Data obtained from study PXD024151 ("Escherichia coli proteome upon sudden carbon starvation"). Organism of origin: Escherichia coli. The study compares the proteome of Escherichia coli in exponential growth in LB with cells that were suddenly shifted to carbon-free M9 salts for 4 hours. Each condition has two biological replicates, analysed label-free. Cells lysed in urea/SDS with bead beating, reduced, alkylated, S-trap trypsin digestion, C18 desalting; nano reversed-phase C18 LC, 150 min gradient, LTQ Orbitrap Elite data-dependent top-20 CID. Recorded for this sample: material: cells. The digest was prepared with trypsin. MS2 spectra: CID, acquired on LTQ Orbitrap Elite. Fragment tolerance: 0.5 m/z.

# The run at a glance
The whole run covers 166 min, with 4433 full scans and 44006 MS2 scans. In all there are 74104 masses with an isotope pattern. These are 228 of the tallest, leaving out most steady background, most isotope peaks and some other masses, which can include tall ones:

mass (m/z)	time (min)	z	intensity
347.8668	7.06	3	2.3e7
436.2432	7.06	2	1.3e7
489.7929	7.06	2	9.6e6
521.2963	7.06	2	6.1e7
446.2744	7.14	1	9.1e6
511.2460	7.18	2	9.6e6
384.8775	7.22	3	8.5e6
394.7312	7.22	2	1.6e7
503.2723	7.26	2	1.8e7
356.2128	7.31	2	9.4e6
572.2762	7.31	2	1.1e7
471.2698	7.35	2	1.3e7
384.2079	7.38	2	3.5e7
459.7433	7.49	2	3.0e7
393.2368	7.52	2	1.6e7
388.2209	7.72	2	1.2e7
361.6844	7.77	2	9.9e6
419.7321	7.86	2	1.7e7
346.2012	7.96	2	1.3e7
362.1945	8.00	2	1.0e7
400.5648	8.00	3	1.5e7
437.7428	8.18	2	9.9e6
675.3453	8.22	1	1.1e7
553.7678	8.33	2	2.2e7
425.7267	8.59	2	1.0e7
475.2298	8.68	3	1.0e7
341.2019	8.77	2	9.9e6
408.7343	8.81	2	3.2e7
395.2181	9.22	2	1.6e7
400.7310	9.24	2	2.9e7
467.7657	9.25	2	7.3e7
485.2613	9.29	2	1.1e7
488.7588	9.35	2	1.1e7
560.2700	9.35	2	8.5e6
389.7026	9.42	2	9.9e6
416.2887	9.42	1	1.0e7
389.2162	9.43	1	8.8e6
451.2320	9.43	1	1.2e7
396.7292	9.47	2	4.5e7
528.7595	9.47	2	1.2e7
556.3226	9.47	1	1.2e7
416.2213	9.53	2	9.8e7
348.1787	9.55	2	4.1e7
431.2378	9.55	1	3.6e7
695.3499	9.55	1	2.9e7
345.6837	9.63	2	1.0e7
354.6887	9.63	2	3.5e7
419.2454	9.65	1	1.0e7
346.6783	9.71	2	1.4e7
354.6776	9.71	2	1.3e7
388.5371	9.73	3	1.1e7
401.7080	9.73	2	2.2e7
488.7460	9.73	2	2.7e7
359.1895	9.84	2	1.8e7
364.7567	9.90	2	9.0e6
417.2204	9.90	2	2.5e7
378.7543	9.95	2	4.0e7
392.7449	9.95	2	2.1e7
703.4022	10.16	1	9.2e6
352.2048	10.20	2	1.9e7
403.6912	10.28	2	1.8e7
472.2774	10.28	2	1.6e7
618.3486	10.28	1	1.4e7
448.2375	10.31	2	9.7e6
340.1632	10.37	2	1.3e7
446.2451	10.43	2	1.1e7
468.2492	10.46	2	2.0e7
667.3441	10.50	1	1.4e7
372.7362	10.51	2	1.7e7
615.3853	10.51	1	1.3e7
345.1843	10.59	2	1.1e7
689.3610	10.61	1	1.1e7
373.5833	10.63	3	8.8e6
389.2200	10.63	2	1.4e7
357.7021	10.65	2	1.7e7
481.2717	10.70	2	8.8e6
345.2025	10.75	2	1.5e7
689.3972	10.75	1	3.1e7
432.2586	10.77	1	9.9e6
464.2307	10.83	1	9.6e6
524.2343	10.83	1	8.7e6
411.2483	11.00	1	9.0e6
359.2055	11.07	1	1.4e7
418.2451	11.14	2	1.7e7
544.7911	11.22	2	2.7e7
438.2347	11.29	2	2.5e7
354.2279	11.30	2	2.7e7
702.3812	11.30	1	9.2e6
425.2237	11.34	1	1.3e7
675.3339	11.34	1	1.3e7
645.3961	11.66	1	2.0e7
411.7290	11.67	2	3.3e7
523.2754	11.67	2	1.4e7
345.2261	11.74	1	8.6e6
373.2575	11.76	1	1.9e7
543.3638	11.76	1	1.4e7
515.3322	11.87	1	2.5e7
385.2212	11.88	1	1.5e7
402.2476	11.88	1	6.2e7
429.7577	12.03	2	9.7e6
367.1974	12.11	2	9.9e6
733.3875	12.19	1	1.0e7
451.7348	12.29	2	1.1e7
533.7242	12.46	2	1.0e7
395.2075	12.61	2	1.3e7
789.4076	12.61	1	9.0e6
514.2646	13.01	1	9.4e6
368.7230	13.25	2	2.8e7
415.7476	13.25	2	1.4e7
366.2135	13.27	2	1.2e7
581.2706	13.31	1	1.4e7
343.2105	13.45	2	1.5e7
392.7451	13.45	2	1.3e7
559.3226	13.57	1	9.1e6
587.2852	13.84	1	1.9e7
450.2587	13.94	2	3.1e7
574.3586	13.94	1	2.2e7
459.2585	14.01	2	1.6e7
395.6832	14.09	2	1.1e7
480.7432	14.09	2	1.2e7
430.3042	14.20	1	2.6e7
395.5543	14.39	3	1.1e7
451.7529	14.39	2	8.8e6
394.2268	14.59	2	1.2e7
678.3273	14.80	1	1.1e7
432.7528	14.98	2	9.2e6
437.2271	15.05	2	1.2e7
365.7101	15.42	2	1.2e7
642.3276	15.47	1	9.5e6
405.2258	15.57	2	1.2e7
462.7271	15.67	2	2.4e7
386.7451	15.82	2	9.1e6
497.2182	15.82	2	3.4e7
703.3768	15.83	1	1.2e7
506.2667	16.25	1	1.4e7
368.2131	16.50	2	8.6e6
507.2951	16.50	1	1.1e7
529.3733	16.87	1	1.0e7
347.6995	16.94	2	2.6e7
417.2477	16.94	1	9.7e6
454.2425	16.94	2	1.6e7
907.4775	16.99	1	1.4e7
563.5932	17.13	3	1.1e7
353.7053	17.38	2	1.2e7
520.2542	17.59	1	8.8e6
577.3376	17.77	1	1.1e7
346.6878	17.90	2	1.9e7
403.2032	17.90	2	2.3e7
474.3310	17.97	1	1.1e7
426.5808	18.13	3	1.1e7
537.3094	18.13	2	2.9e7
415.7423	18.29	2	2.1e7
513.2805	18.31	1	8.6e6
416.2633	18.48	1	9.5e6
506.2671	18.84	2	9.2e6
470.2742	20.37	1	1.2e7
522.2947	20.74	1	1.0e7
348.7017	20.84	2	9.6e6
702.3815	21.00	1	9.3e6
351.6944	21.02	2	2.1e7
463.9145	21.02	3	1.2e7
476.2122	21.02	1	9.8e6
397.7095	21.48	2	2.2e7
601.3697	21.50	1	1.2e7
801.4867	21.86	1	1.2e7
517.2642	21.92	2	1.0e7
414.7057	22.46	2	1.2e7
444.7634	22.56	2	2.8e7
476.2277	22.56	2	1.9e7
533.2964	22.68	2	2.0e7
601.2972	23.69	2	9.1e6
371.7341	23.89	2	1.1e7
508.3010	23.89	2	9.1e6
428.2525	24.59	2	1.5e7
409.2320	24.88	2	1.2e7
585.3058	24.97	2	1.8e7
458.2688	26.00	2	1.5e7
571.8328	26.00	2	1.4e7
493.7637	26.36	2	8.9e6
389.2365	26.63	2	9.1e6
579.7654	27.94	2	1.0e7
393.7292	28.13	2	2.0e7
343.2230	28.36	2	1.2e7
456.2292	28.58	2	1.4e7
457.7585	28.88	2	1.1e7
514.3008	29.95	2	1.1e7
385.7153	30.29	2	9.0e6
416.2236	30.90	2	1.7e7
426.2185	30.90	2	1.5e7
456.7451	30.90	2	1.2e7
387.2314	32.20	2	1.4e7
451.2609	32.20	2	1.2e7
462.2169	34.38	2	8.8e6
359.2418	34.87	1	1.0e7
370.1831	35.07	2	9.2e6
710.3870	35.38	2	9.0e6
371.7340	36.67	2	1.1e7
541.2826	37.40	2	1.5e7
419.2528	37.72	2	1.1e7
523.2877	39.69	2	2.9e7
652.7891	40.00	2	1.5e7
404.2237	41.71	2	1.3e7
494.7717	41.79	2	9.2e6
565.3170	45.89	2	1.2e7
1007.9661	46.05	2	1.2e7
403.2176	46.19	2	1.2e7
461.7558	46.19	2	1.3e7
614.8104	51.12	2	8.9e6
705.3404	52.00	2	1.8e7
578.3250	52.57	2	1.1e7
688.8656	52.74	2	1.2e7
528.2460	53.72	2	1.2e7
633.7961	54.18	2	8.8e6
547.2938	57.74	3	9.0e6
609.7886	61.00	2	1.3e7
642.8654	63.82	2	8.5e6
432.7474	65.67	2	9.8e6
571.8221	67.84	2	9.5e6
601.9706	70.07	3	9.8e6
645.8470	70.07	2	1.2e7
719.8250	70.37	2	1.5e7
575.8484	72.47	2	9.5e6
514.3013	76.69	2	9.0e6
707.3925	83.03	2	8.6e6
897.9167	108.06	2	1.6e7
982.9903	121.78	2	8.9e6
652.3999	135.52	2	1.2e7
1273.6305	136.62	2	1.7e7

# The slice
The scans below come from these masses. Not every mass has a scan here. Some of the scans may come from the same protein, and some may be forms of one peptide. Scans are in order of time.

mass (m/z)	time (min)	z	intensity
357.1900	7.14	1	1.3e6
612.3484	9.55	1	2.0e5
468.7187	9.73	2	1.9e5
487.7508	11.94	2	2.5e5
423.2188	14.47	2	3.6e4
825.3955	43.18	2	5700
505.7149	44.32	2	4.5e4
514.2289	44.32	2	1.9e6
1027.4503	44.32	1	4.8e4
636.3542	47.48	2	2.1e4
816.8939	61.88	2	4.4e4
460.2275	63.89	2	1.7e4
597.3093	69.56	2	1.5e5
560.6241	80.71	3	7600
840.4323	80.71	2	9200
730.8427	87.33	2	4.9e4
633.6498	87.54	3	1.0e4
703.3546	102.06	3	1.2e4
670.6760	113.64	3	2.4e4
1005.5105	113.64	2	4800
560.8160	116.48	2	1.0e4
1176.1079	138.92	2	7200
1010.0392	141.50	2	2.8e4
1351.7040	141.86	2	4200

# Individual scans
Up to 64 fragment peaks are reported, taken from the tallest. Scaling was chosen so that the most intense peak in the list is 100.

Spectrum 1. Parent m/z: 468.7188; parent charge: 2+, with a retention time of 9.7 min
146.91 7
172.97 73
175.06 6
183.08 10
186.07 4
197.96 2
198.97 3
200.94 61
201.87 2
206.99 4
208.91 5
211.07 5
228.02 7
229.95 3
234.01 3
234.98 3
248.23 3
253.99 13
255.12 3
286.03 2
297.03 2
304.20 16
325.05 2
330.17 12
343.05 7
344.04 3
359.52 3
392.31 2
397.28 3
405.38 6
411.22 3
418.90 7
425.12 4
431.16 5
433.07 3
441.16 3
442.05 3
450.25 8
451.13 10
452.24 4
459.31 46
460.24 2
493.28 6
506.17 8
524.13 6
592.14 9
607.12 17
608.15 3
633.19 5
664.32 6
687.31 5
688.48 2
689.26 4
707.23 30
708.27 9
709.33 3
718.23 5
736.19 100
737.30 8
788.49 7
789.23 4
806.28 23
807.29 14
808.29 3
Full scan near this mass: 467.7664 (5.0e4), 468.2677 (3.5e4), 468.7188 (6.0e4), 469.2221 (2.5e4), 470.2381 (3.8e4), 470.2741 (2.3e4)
Assignments:
175.06: y1 +R
506.17: y4 +SDE
253.99: y4++
607.12: y5 +T
736.19: y6 +E
200.94: b2 +TV
330.17: b3 +E
431.16: b4 +T
633.19: b6 +SD
286.03: y2-H2O
718.23: y6-H2O
183.08: b2-H2O
172.97: a2
304.20: y2 or y5++
459.31: parent-H2O++
608.15: y5 isotope
737.30: y6 isotope
Suggested sequence: TVETSDER
Est. probability: 0.99
Alternative assignments: none
From: Uncharacterized protein YhiI (yhiI, P37626)

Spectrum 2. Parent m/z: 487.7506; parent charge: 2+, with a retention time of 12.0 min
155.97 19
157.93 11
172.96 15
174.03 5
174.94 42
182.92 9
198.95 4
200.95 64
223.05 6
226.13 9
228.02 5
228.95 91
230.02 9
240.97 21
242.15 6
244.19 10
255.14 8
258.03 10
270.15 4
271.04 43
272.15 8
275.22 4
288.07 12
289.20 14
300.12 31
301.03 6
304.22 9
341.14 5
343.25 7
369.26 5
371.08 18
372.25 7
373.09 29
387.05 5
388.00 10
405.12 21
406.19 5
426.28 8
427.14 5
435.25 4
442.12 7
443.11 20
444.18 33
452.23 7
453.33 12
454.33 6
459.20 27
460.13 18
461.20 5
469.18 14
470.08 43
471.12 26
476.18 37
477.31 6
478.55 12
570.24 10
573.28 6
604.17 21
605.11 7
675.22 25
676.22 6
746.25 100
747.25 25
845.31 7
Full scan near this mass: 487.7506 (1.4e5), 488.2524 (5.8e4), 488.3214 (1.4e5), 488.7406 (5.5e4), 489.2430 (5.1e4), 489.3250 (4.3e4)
Assignments:
174.94: y1 +R
405.12: y3 +TE
476.18: y4 +A
604.17: y5 +Q
675.22: y6 +A
746.25: y7 +A
228.95: b2 +VE
300.12: b3 +A
371.08: b4 +A
570.24: b6 +QA
157.93: y1-NH3
387.05: y3-H2O
388.00: y3-NH3
200.95: a2
478.55: parent-H2O++
406.19: y3 isotope
477.31: y4 isotope
605.11: y5 isotope
676.22: y6 isotope
747.25: y7 isotope
Suggested sequence: VEAAQATER
Est. probability: 0.99
Alternative assignments: none
From: Uncharacterized protein YhiI (yhiI, P37626)

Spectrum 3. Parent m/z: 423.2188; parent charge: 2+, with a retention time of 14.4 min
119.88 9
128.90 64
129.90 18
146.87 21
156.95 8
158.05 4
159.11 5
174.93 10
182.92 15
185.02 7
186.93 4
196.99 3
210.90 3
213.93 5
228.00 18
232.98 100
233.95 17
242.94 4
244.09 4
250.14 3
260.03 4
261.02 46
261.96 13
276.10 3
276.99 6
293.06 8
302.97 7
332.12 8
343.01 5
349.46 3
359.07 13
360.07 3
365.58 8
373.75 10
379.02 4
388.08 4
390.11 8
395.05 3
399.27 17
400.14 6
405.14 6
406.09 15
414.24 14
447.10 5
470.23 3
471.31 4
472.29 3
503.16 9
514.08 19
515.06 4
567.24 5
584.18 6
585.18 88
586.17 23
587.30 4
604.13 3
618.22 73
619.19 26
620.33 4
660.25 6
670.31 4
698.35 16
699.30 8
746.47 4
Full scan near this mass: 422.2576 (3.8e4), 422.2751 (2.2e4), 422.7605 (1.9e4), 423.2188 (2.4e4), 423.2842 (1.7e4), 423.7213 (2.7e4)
Assignments:
174.93: y1 +R
399.27: y3 +HS
514.08: y4 +D
585.18: y5 +A
698.35: y6 +L
261.02: b2 +FL
332.12: b3 +A
447.10: b4 +D
584.18: b5 +H
242.94: b2-H2O
232.98: a2
414.24: parent-H2O++
400.14: y3 isotope
515.06: y4 isotope
586.17: y5 isotope
699.30: y6 isotope
Suggested sequence: FLADHSR
Est. probability: 0.99
Alternative assignments: none
From: Ethanolamine ammonia-lyase small subunit (eutC, P19636)

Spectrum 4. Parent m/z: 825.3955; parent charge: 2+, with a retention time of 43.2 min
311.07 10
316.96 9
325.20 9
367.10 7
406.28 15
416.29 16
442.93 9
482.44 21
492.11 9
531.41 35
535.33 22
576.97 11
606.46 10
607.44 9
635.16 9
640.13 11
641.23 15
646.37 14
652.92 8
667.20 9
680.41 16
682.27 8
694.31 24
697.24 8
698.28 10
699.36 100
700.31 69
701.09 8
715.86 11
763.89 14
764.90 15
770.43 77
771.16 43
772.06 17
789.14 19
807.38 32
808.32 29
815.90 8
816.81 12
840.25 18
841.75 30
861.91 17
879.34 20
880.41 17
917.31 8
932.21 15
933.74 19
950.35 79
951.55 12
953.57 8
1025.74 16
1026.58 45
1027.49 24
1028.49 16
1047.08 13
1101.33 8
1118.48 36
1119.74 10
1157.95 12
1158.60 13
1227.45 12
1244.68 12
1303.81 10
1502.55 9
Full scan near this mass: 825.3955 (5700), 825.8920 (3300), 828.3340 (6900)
Assignments:
531.41: y5
699.36: y7 +PA
770.43: y8 +A
1026.58: y11 +GQA
1244.68: y13 +SM
492.11: b5
680.41: b7 +MG
879.34: b9 +QA
950.35: b10 +A
1118.48: b12 +PA
1502.55: b16
416.29: y4-H2O
682.27: y7-NH3
815.90: parent-H2O++
1027.49: y11 isotope
Suggested sequence: SVM[Oxidation]ASMGQAAPAPSEAK picked at isotope +1
Est. probability: 0.98
Alternative assignments: none
From: Ethanolamine ammonia-lyase small subunit (eutC, P19636)

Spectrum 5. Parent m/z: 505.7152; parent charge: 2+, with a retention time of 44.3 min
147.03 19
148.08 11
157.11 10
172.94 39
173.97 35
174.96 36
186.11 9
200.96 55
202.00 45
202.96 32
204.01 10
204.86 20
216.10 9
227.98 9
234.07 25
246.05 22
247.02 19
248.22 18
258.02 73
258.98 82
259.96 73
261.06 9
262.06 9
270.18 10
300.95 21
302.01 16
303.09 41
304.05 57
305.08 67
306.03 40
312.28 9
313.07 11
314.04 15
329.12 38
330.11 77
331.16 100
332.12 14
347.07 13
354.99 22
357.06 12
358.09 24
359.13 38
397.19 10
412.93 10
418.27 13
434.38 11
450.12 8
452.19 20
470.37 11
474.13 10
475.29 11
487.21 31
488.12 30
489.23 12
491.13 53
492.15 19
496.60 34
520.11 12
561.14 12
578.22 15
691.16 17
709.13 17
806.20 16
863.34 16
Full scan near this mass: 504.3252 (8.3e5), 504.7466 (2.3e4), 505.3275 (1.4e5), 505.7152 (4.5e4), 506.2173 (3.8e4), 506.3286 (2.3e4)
Assignments:
174.96: y1 +R
491.13: y4 +GQM
246.05: y4++
578.22: y5 +S
709.13: y6 +M
806.20: y7 +N[Ammonia-loss]
863.34: y8 +G
204.86: b2 +FG
520.11: b5 +N[Ammonia-loss]MS
157.11: y1-H2O
474.13: y4-NH3
561.14: y5-NH3
691.16: y6-H2O
496.60: parent-H2O++
492.15: y4 isotope
Suggested sequence: FGN[Ammonia-loss]MSGQMR
Est. probability: 0.90
Alternative assignments: none
From: NAD(P)H dehydrogenase (quinone) (wrbA, P0A8G6) (or a close relative)

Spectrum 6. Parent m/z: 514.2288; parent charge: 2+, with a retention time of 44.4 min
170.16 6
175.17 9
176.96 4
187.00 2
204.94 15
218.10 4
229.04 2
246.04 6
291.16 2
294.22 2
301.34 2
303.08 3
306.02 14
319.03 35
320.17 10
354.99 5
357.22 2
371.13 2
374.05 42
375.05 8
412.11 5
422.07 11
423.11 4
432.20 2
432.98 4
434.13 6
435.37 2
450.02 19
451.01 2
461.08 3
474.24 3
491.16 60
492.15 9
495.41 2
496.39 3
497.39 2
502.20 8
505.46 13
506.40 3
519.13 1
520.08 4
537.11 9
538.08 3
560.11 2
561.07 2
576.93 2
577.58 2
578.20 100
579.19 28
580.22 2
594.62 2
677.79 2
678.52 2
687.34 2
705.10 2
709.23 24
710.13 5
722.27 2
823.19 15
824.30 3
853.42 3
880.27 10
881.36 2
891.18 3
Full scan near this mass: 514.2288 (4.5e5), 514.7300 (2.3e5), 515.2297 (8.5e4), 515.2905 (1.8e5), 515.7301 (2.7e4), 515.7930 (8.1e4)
Relative to scan 5, this peptide measures about 17.03 Da heavier. Shared peaks include that scan's b2, y1, y4, y4++, y5 and y6. Moved by the same mass: scan 5's b5 to 537.11, y7 to 823.19, y8 to 880.27.
Assignments:
175.17: y1 +R
306.02: y2 +M
434.13: y3 +Q
491.16: y4 +G
246.04: y4++
578.20: y5 +S
709.23: y6 +M
823.19: y7 +N
412.11: y7++
880.27: y8 +G
204.94: b2 +FG
319.03: b3 +N
450.02: b4 +M
537.11: b5 +S
560.11: y5-H2O
187.00: b2-H2O
432.98: b4-NH3
519.13: b5-H2O
520.08: b5-NH3
705.10: b7-NH3
176.96: a2
422.07: a4
505.46: parent-H2O++
451.01: b4 isotope
492.15: y4 isotope
538.08: b5 isotope
579.19: y5 isotope
710.13: y6 isotope
824.30: y7 isotope
881.36: y8 isotope
Suggested sequence: FGNMSGQMR
Est. probability: 0.99
Alternative assignments: none
From: NAD(P)H dehydrogenase (quinone) (wrbA, P0A8G6) (or a close relative)

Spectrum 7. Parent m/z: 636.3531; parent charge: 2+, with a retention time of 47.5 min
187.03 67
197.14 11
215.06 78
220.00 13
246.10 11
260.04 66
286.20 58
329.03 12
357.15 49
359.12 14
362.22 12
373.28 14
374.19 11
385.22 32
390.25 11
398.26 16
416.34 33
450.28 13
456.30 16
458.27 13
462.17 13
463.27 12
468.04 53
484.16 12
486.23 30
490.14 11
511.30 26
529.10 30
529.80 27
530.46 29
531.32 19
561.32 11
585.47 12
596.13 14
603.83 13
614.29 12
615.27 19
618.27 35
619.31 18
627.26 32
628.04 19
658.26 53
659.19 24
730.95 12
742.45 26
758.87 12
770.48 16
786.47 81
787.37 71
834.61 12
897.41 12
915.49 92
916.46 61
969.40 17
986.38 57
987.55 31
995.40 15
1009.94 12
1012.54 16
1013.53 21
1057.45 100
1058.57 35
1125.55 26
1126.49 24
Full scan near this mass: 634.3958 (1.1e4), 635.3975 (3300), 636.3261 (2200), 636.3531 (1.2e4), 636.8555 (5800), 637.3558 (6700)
Assignments:
260.04: y2 +LK
359.12: y3 +V
416.34: y4 +G
530.46: y5 +N
658.26: y6 +Q
786.47: y7 +Q
915.49: y8 +E
986.38: y9 +A
1057.45: y10 +A
215.06: b2 +TL
286.20: b3 +A
357.15: b4 +A
486.23: b5 +E
614.29: b6 +Q
742.45: b7 +Q
1012.54: b10 +NGV
1125.55: b11 +L
398.26: y4-H2O
897.41: y8-H2O
969.40: y9-NH3
197.14: b2-H2O
596.13: b6-H2O
995.40: b10-NH3
187.03: a2
458.27: a5 or y8++
627.26: parent-H2O++
659.19: y6 isotope
916.46: y8 isotope
987.55: y9 isotope
1058.57: y10 isotope
Suggested sequence: TLAAEQQNGVLK
Est. probability: 0.99
Alternative assignments: none
From: Aminodeoxychorismate lyase (pabC, P28305)

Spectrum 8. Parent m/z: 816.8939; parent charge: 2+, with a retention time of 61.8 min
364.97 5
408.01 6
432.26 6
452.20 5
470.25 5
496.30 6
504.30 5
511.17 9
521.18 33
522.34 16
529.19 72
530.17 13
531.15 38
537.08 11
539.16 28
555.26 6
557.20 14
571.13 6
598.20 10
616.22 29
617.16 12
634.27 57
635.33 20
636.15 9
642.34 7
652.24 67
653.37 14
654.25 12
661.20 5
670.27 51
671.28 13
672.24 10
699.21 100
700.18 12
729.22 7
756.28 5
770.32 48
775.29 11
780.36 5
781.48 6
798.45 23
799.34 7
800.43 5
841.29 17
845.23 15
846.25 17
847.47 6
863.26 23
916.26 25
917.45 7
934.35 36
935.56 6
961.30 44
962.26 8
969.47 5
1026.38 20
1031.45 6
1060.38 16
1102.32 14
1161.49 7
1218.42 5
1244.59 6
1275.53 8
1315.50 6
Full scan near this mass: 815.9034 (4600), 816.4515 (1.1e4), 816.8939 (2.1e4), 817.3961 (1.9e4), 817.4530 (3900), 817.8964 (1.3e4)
Assignments:
531.15: y5
699.21: y7 +PA
770.32: y8 +A
841.29: y9 +A
969.47: y10 +Q
1026.38: y11 +G
1244.59: y13 +SM
1315.50: y14 +A
863.26: b9
934.35: b10 +A
1031.45: b11 +P
1102.32: b12 +A
845.23: b9-H2O
846.25: b9-NH3
916.26: b10-H2O
700.18: y7 isotope
917.45: b10-H2O isotope
Suggested sequence: SVMASMGQAAPAPSEAK
Est. probability: 0.99
Alternative assignments: none
From: Ethanolamine ammonia-lyase small subunit (eutC, P19636)

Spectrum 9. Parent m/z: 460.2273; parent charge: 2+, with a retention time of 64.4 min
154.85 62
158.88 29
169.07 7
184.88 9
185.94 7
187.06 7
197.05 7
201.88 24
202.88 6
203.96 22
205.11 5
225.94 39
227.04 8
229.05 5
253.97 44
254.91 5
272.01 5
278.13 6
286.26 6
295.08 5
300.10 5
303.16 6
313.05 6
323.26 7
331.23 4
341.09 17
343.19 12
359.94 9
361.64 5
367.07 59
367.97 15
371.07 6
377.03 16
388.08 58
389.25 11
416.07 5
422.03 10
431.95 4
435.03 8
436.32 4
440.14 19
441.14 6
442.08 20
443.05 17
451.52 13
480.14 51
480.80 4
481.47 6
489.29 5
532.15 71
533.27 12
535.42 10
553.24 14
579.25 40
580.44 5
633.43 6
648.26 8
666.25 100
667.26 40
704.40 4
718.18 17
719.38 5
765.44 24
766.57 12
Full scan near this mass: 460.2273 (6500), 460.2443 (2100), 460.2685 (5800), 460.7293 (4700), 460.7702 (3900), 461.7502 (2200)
Assignments:
272.01: y2 +PR
435.03: y3 +Y
532.15: y4 +P
718.18: y5 +W
201.88: b2 +SN
388.08: b3 +W
648.26: b5 +PY
253.97: y2-H2O
184.88: b2-NH3
371.07: b3-NH3
359.94: a3
158.88: Imm-W
389.25: b3 isotope
533.27: y4 isotope
Suggested sequence: SNWPYPR
Est. probability: 0.85
Alternative assignments: none
From: Glycerophosphodiester phosphodiesterase, cytoplasmic (ugpQ, P10908)

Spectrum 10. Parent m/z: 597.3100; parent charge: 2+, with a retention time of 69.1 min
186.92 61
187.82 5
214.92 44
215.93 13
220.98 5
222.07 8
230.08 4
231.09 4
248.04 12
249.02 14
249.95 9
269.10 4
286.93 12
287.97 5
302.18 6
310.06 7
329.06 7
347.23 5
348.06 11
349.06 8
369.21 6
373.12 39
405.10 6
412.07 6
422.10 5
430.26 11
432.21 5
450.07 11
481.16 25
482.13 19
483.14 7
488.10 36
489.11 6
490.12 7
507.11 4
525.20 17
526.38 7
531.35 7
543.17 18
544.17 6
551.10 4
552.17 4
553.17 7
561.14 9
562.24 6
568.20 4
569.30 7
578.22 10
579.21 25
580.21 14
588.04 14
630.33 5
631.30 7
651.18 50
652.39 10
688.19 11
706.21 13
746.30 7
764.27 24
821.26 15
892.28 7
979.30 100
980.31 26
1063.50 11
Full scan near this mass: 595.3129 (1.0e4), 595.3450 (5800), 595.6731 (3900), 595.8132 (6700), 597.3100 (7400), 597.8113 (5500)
Assignments:
373.12: y3 +PEK
488.10: y4 +D
651.18: y5 +Y
764.27: y6 +L
892.28: y7 +Q
979.30: y8 +S
490.12: y8++
214.92: b2 +TI
302.18: b3 +S
430.26: b4 +Q
543.17: b5 +L
706.21: b6 +Y
821.26: b7 +D
746.30: y6-H2O
481.16: y8-H2O++
412.07: b4-H2O
525.20: b5-H2O
688.19: b6-H2O
186.92: a2
588.04: parent-H2O++
489.11: y4 isotope
526.38: b5-H2O isotope
544.17: b5 isotope
980.31: y8 isotope
Suggested sequence: TISQLYDPEK
Est. probability: 0.99
Alternative assignments: none
From: Methionine--tRNA ligase (metG, P00959)

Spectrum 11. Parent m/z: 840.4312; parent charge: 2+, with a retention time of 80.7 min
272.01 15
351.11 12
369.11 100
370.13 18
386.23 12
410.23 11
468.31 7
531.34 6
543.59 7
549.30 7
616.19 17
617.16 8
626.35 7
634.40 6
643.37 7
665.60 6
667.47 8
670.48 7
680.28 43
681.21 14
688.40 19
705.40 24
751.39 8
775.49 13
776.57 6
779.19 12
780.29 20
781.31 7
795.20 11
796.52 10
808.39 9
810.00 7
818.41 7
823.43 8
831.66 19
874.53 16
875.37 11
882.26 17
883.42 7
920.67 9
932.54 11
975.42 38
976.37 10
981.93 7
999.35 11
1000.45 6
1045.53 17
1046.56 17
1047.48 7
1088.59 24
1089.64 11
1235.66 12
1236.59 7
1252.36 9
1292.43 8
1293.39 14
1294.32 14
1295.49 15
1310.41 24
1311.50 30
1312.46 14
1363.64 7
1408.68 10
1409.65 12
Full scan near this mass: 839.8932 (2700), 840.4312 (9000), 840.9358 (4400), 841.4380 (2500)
Assignments:
386.23: y3 +NPR
705.40: y5 +YR
1252.36: y10
688.40: b6
975.42: b9 +TGE
1408.68: b12 +YRN
369.11: y3-NH3
1088.59: y9-NH3
1235.66: y10-NH3
1363.64: y11-NH3
410.23: b4-H2O
670.48: b6-H2O
818.41: a8
272.01: y2 or a3
831.66: parent-H2O++
370.13: y3-NH3 isotope
976.37: b9 isotope
1089.64: y9-NH3 isotope
1236.59: y10-NH3 isotope
Suggested sequence: EAVQFLTGEYRNPR
Est. probability: 0.90
Alternative assignments: none
From: Thymidine phosphorylase (deoA, P07650)

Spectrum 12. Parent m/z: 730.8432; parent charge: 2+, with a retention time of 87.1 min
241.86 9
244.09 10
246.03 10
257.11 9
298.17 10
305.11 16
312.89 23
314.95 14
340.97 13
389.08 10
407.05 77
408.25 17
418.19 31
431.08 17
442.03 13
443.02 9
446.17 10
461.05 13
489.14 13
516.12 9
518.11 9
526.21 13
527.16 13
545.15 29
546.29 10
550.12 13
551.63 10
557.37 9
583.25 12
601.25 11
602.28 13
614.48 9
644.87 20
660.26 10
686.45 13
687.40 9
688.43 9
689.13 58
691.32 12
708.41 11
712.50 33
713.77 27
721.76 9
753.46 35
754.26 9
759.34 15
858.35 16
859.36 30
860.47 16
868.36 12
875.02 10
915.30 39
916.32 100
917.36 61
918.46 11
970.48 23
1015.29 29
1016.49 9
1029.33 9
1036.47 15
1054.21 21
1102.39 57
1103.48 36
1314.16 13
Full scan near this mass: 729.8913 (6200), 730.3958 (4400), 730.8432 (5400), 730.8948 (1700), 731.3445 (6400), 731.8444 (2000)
Assignments:
461.05: y3 +WKK
753.46: y5 +EY
868.36: y6 +D
1015.29: y7 +F
1102.39: y8 +S
551.63: y8++
601.25: y9++ +V
644.87: y10++ +S
446.17: b5
257.11: y2-H2O
241.86: b3-H2O
340.97: b4-H2O
418.19: a5
721.76: parent-H2O++
1103.48: y8 isotope
Suggested sequence: GDSVSFDEYWKK
Est. probability: 0.90
Alternative assignments: none
From: Methionine--tRNA ligase (metG, P00959)

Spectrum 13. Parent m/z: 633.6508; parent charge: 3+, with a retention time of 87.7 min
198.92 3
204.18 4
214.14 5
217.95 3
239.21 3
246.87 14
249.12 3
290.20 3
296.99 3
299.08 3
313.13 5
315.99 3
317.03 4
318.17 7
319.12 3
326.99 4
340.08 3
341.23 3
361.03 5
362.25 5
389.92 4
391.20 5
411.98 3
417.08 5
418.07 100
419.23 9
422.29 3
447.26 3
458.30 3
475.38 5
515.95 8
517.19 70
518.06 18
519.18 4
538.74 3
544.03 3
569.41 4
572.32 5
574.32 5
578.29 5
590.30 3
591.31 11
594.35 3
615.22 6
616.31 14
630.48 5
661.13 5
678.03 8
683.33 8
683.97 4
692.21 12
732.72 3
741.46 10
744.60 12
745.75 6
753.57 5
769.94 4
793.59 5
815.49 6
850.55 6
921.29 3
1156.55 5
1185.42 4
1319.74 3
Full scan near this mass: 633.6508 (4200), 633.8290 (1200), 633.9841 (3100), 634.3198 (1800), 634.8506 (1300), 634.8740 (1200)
Assignments:
361.03: y3 +GER
418.07: y4 +G
517.19: y5 +V
630.48: y6 +L
744.60: y7 +N
815.49: y8 +A
591.31: b5
921.29: b8 +SNE
578.29: b10++ +YA
692.21: b12++ +NL
741.46: b13++ +V
769.94: b14++ +G
574.32: b5-NH3
419.23: y4 isotope
518.06: y5 isotope
745.75: y7 isotope
Suggested sequence: LSDFKSNEYANLVGGER
Est. probability: 0.99
Alternative assignments: none
From: Phosphoenolpyruvate synthase (ppsA, P23538)

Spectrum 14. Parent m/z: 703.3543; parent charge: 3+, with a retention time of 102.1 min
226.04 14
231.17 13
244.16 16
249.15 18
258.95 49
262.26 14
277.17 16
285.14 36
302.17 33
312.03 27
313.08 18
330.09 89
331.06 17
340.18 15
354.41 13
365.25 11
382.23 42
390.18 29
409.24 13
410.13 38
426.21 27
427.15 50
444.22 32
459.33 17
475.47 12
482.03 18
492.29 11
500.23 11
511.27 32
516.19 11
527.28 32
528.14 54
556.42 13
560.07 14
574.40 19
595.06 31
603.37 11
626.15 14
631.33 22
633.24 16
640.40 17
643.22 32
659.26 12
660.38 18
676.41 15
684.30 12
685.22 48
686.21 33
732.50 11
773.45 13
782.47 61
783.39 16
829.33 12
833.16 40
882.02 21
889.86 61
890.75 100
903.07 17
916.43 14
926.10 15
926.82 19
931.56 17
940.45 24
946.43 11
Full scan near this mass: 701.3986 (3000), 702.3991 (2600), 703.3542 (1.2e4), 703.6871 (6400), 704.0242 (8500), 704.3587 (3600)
Assignments:
262.26: y2 +SR
390.18: y3 +K
633.24: y5 +QD
732.50: y6 +V
916.43: y8 +AL
782.47: y14++
833.16: y15++ +T
889.86: y16++ +N
258.95: b3 +SGN
330.09: b4 +A
444.22: b5 +N
660.38: b7 +TD
312.03: b4-H2O
426.21: b5-H2O
643.22: y12++ or b7-NH3
Suggested sequence: SGNANTDYNAAIALVQDKSR
Est. probability: 0.99
Alternative assignments: none
From: Cell division coordinator CpoB (cpoB, P45955)

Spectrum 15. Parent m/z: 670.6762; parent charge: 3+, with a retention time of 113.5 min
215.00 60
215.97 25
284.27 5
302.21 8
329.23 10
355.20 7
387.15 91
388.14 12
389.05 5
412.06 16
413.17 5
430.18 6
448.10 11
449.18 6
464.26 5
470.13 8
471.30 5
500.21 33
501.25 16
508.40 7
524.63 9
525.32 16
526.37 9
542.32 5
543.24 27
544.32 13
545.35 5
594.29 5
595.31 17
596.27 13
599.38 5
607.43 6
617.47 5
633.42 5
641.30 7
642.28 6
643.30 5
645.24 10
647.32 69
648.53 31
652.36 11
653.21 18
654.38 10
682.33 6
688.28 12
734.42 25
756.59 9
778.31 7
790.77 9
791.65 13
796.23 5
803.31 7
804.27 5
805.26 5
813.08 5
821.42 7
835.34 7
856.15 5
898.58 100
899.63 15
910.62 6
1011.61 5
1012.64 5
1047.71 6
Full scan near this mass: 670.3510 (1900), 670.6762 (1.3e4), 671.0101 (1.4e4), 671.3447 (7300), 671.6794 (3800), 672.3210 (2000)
Compared with scan 10, this peptide measures about 816.40 Da heavier. Recurring here: that scan's b2, b3, b4, b5 and b7. Shifted by that mass, divided by the ion's charge: scan 10's y8++ to 898.58 (y15++ here).
Assignments:
387.15: y3 +PDR
500.21: y4 +L
647.32: y5 +F
778.31: y6 +M
835.34: y7 +G
595.31: y10++ +PEK
653.21: y11++ +D
734.42: y12++ +Y
790.77: y13++ +L
898.58: y15++ +SQ
215.00: b2 +TI
302.21: b3 +S
430.18: b4 +Q
543.24: b5 +L
821.42: b7 +YD
524.63: b9++ +PE
682.33: b12++ +KGM
525.32: b5-H2O
688.28: b6-H2O
388.14: y3 isotope
Suggested sequence: TISQLYDPEKGMFLPDR
Est. probability: 0.99
Alternative assignments: none
From: Methionine--tRNA ligase (metG, P00959)

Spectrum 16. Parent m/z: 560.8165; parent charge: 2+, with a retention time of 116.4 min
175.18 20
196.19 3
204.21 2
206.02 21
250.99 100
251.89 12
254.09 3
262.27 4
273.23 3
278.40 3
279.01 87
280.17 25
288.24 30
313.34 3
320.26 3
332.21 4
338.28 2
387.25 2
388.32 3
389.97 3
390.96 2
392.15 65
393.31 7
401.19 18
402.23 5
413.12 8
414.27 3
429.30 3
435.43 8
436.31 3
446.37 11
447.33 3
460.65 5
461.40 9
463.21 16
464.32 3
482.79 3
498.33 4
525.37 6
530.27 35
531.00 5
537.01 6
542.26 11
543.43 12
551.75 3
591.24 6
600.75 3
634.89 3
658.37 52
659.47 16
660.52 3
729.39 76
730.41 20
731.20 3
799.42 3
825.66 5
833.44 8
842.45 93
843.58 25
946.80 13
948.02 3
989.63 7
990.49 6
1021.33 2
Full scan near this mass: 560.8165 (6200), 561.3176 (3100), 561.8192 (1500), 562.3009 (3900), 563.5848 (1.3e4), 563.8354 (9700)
Assignments:
175.18: y1 +R
288.24: y2 +I
401.19: y3 +I
530.27: y4 +E
658.37: y5 +Q
729.39: y6 +A
842.45: y7 +L
989.63: y8 +F
279.01: b2 +MF
392.15: b3 +L
463.21: b4 +A
591.24: b5 +Q
833.44: b7 +EI
250.99: a2
551.75: parent-H2O++
393.31: b3 isotope
402.23: y3 isotope
464.32: b4 isotope
659.47: y5 isotope
730.41: y6 isotope
843.58: y7 isotope
Suggested sequence: MFLAQEIIR
Est. probability: 0.99
Alternative assignments: none
From: Thymidine phosphorylase (deoA, P07650)

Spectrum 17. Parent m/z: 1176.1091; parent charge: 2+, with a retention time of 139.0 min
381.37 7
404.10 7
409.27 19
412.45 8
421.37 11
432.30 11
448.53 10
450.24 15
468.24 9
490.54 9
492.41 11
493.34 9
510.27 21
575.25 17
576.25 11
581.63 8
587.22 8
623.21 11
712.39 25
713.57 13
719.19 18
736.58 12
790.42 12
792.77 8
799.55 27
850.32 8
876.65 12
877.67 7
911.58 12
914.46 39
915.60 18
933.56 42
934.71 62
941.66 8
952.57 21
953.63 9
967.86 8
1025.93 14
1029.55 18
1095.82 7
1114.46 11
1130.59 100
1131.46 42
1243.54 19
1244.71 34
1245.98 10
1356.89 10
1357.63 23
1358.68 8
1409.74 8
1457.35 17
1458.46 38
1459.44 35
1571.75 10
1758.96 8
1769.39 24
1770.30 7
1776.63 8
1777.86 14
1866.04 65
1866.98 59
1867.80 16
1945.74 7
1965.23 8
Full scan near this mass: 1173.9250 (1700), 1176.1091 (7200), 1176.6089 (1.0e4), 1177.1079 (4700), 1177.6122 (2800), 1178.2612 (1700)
Assignments:
575.25: y4
712.39: y5 +H
799.55: y6 +S
914.46: y7 +D
1029.55: y8 +D
1130.59: y9 +T
1243.54: y10 +I
1356.89: y11 +L
1866.04: y16
933.56: y16++
468.24: b5-H2O
1758.96: b17-H2O
1945.74: b18-NH3
1409.74: a14
713.57: y5 isotope
915.60: y7 isotope
1131.46: y9 isotope
1866.98: y16 isotope
Suggested sequence: [Gln->pyro-Glu]-QATTTPPTLTLITDDSHWTLR
Est. probability: 0.99
Alternative assignments: none
From: Exopolyphosphatase (ppx, P0AFL8)

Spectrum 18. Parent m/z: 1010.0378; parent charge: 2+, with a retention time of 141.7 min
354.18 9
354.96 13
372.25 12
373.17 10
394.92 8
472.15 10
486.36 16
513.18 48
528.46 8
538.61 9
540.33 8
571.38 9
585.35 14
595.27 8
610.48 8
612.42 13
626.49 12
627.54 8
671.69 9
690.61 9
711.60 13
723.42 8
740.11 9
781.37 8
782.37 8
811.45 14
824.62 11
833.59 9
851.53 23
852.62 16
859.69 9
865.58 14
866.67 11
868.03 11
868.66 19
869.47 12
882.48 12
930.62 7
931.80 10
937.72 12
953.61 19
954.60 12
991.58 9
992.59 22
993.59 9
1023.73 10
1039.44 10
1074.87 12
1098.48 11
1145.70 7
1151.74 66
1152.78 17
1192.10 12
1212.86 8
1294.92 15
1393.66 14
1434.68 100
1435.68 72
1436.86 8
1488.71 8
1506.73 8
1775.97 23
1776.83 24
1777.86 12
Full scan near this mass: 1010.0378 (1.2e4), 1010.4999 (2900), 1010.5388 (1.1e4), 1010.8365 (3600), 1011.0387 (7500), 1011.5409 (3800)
Assignments:
513.18: y4
612.42: y5 +V
711.60: y6 +V
824.62: y7 +L
1151.74: y10 +PDD
1434.68: y12 +PW
472.15: b4
585.35: b5 +L
868.66: b7 +PW
1506.73: b13
1775.97: b15 +RL
851.53: b7-NH3
1488.71: b13-H2O
852.62: b7-NH3 isotope
869.47: b7 isotope
1152.78: y10 isotope
1435.68: y12 isotope
1776.83: b15 isotope
Suggested sequence: VNEELPWPDDLVVRLPQ
Est. probability: 0.99
Alternative assignments: none
From: Uncharacterized protein YhiI (yhiI, P37626)

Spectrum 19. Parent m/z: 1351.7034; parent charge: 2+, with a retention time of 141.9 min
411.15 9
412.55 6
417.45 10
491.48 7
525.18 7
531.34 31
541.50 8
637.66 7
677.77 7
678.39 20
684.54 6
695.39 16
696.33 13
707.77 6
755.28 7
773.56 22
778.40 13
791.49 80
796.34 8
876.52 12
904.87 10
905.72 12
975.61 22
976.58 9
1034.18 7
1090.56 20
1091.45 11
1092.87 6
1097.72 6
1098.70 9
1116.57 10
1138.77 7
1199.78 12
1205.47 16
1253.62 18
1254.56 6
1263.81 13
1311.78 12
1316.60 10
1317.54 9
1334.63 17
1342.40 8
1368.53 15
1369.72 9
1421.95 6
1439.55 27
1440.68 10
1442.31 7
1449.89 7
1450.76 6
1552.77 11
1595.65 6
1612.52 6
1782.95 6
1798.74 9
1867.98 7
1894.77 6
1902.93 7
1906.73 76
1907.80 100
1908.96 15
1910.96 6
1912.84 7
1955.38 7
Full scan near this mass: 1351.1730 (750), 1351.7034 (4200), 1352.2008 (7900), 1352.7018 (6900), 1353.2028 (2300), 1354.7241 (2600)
Assignments:
531.34: y5
791.49: y7 +IF
975.61: y9 +AI
1090.56: y10 +D
1253.62: y11 +Y
1368.53: y12 +D
1439.55: y13 +A
1552.77: y14 +L
905.72: y16++ +QE
1906.73: y17 +P
525.18: b5
695.39: b7 +VA
796.34: b8 +T
1263.81: b12
1334.63: b13 +A
1449.89: b14 +D
1612.52: b15 +Y
1798.74: b17 +DA
411.15: b4-NH3
778.40: b8-H2O
876.52: b9-NH3
1316.60: b13-H2O
1595.65: b15-NH3
1894.77: b18-NH3
678.39: y6 or b7-NH3
1342.40: parent-H2O++
976.58: y9 isotope
1091.45: y10 isotope
1254.56: y11 isotope
1317.54: b13-H2O isotope
1369.72: y12 isotope
1440.68: y13 isotope
1450.76: b14 isotope
1907.80: y17 isotope
Suggested sequence: [Delta:H(2)C(2)]-TQTAPVATPQELADYDAIIFGTPTR
Est. probability: 0.85
Alternative assignments: none
From: NAD(P)H dehydrogenase (quinone) (wrbA, P0A8G6)

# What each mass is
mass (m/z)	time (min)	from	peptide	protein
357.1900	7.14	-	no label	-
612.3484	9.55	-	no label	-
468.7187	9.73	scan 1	TVETSDER	yhiI
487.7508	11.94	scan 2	VEAAQATER	yhiI
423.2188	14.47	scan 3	FLADHSR	eutC
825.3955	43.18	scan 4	SVM[Oxidation]ASMGQAAPAPSEAK picked at isotope +1	eutC
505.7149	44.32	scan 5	FGN[Ammonia-loss]MSGQMR	wrbA (or a close relative)
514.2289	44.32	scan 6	FGNMSGQMR	wrbA (or a close relative)
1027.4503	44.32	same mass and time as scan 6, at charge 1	FGNMSGQMR	wrbA (or a close relative)
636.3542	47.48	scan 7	TLAAEQQNGVLK	pabC
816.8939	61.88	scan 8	SVMASMGQAAPAPSEAK	eutC
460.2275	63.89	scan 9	SNWPYPR	ugpQ
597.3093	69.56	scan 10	TISQLYDPEK	metG
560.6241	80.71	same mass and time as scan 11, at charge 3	EAVQFLTGEYRNPR	deoA
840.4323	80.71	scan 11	EAVQFLTGEYRNPR	deoA
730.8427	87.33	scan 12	GDSVSFDEYWKK	metG
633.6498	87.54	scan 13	LSDFKSNEYANLVGGER	ppsA
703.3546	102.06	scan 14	SGNANTDYNAAIALVQDKSR	cpoB
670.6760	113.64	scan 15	TISQLYDPEKGMFLPDR	metG
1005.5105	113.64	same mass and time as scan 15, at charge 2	TISQLYDPEKGMFLPDR	metG
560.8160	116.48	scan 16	MFLAQEIIR	deoA
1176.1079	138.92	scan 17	[Gln->pyro-Glu]-QATTTPPTLTLITDDSHWTLR	ppx
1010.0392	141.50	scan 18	VNEELPWPDDLVVRLPQ	yhiI
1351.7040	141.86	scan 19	[Delta:H(2)C(2)]-TQTAPVATPQELADYDAIIFGTPTR	wrbA

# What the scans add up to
- Scans 1, 2 and 18: 3 peptides of Uncharacterized protein YhiI (yhiI, P37626). These scans cover residues 195-203, 297-304 and 339-355 of its 355 residues.
- Scans 3, 4 and 8: 2 peptides of Ethanolamine ammonia-lyase small subunit (eutC, P19636). These scans cover residues 12-28 and 95-101 of its 295 residues.
- Scans 5, 6 and 19: 2 peptides of NAD(P)H dehydrogenase (quinone) (wrbA, P0A8G6). These scans cover residues 55-88 of its 198 residues. 1 of the peptides could also come from a close relative.
- Scans 10, 12 and 15: 3 peptides of Methionine--tRNA ligase (metG, P00959). These scans cover residues 124-140 and 273-284 of its 677 residues.
- Scans 11 and 16: 2 peptides of Thymidine phosphorylase (deoA, P07650). These scans cover residues 1-9 and 258-271 of its 440 residues.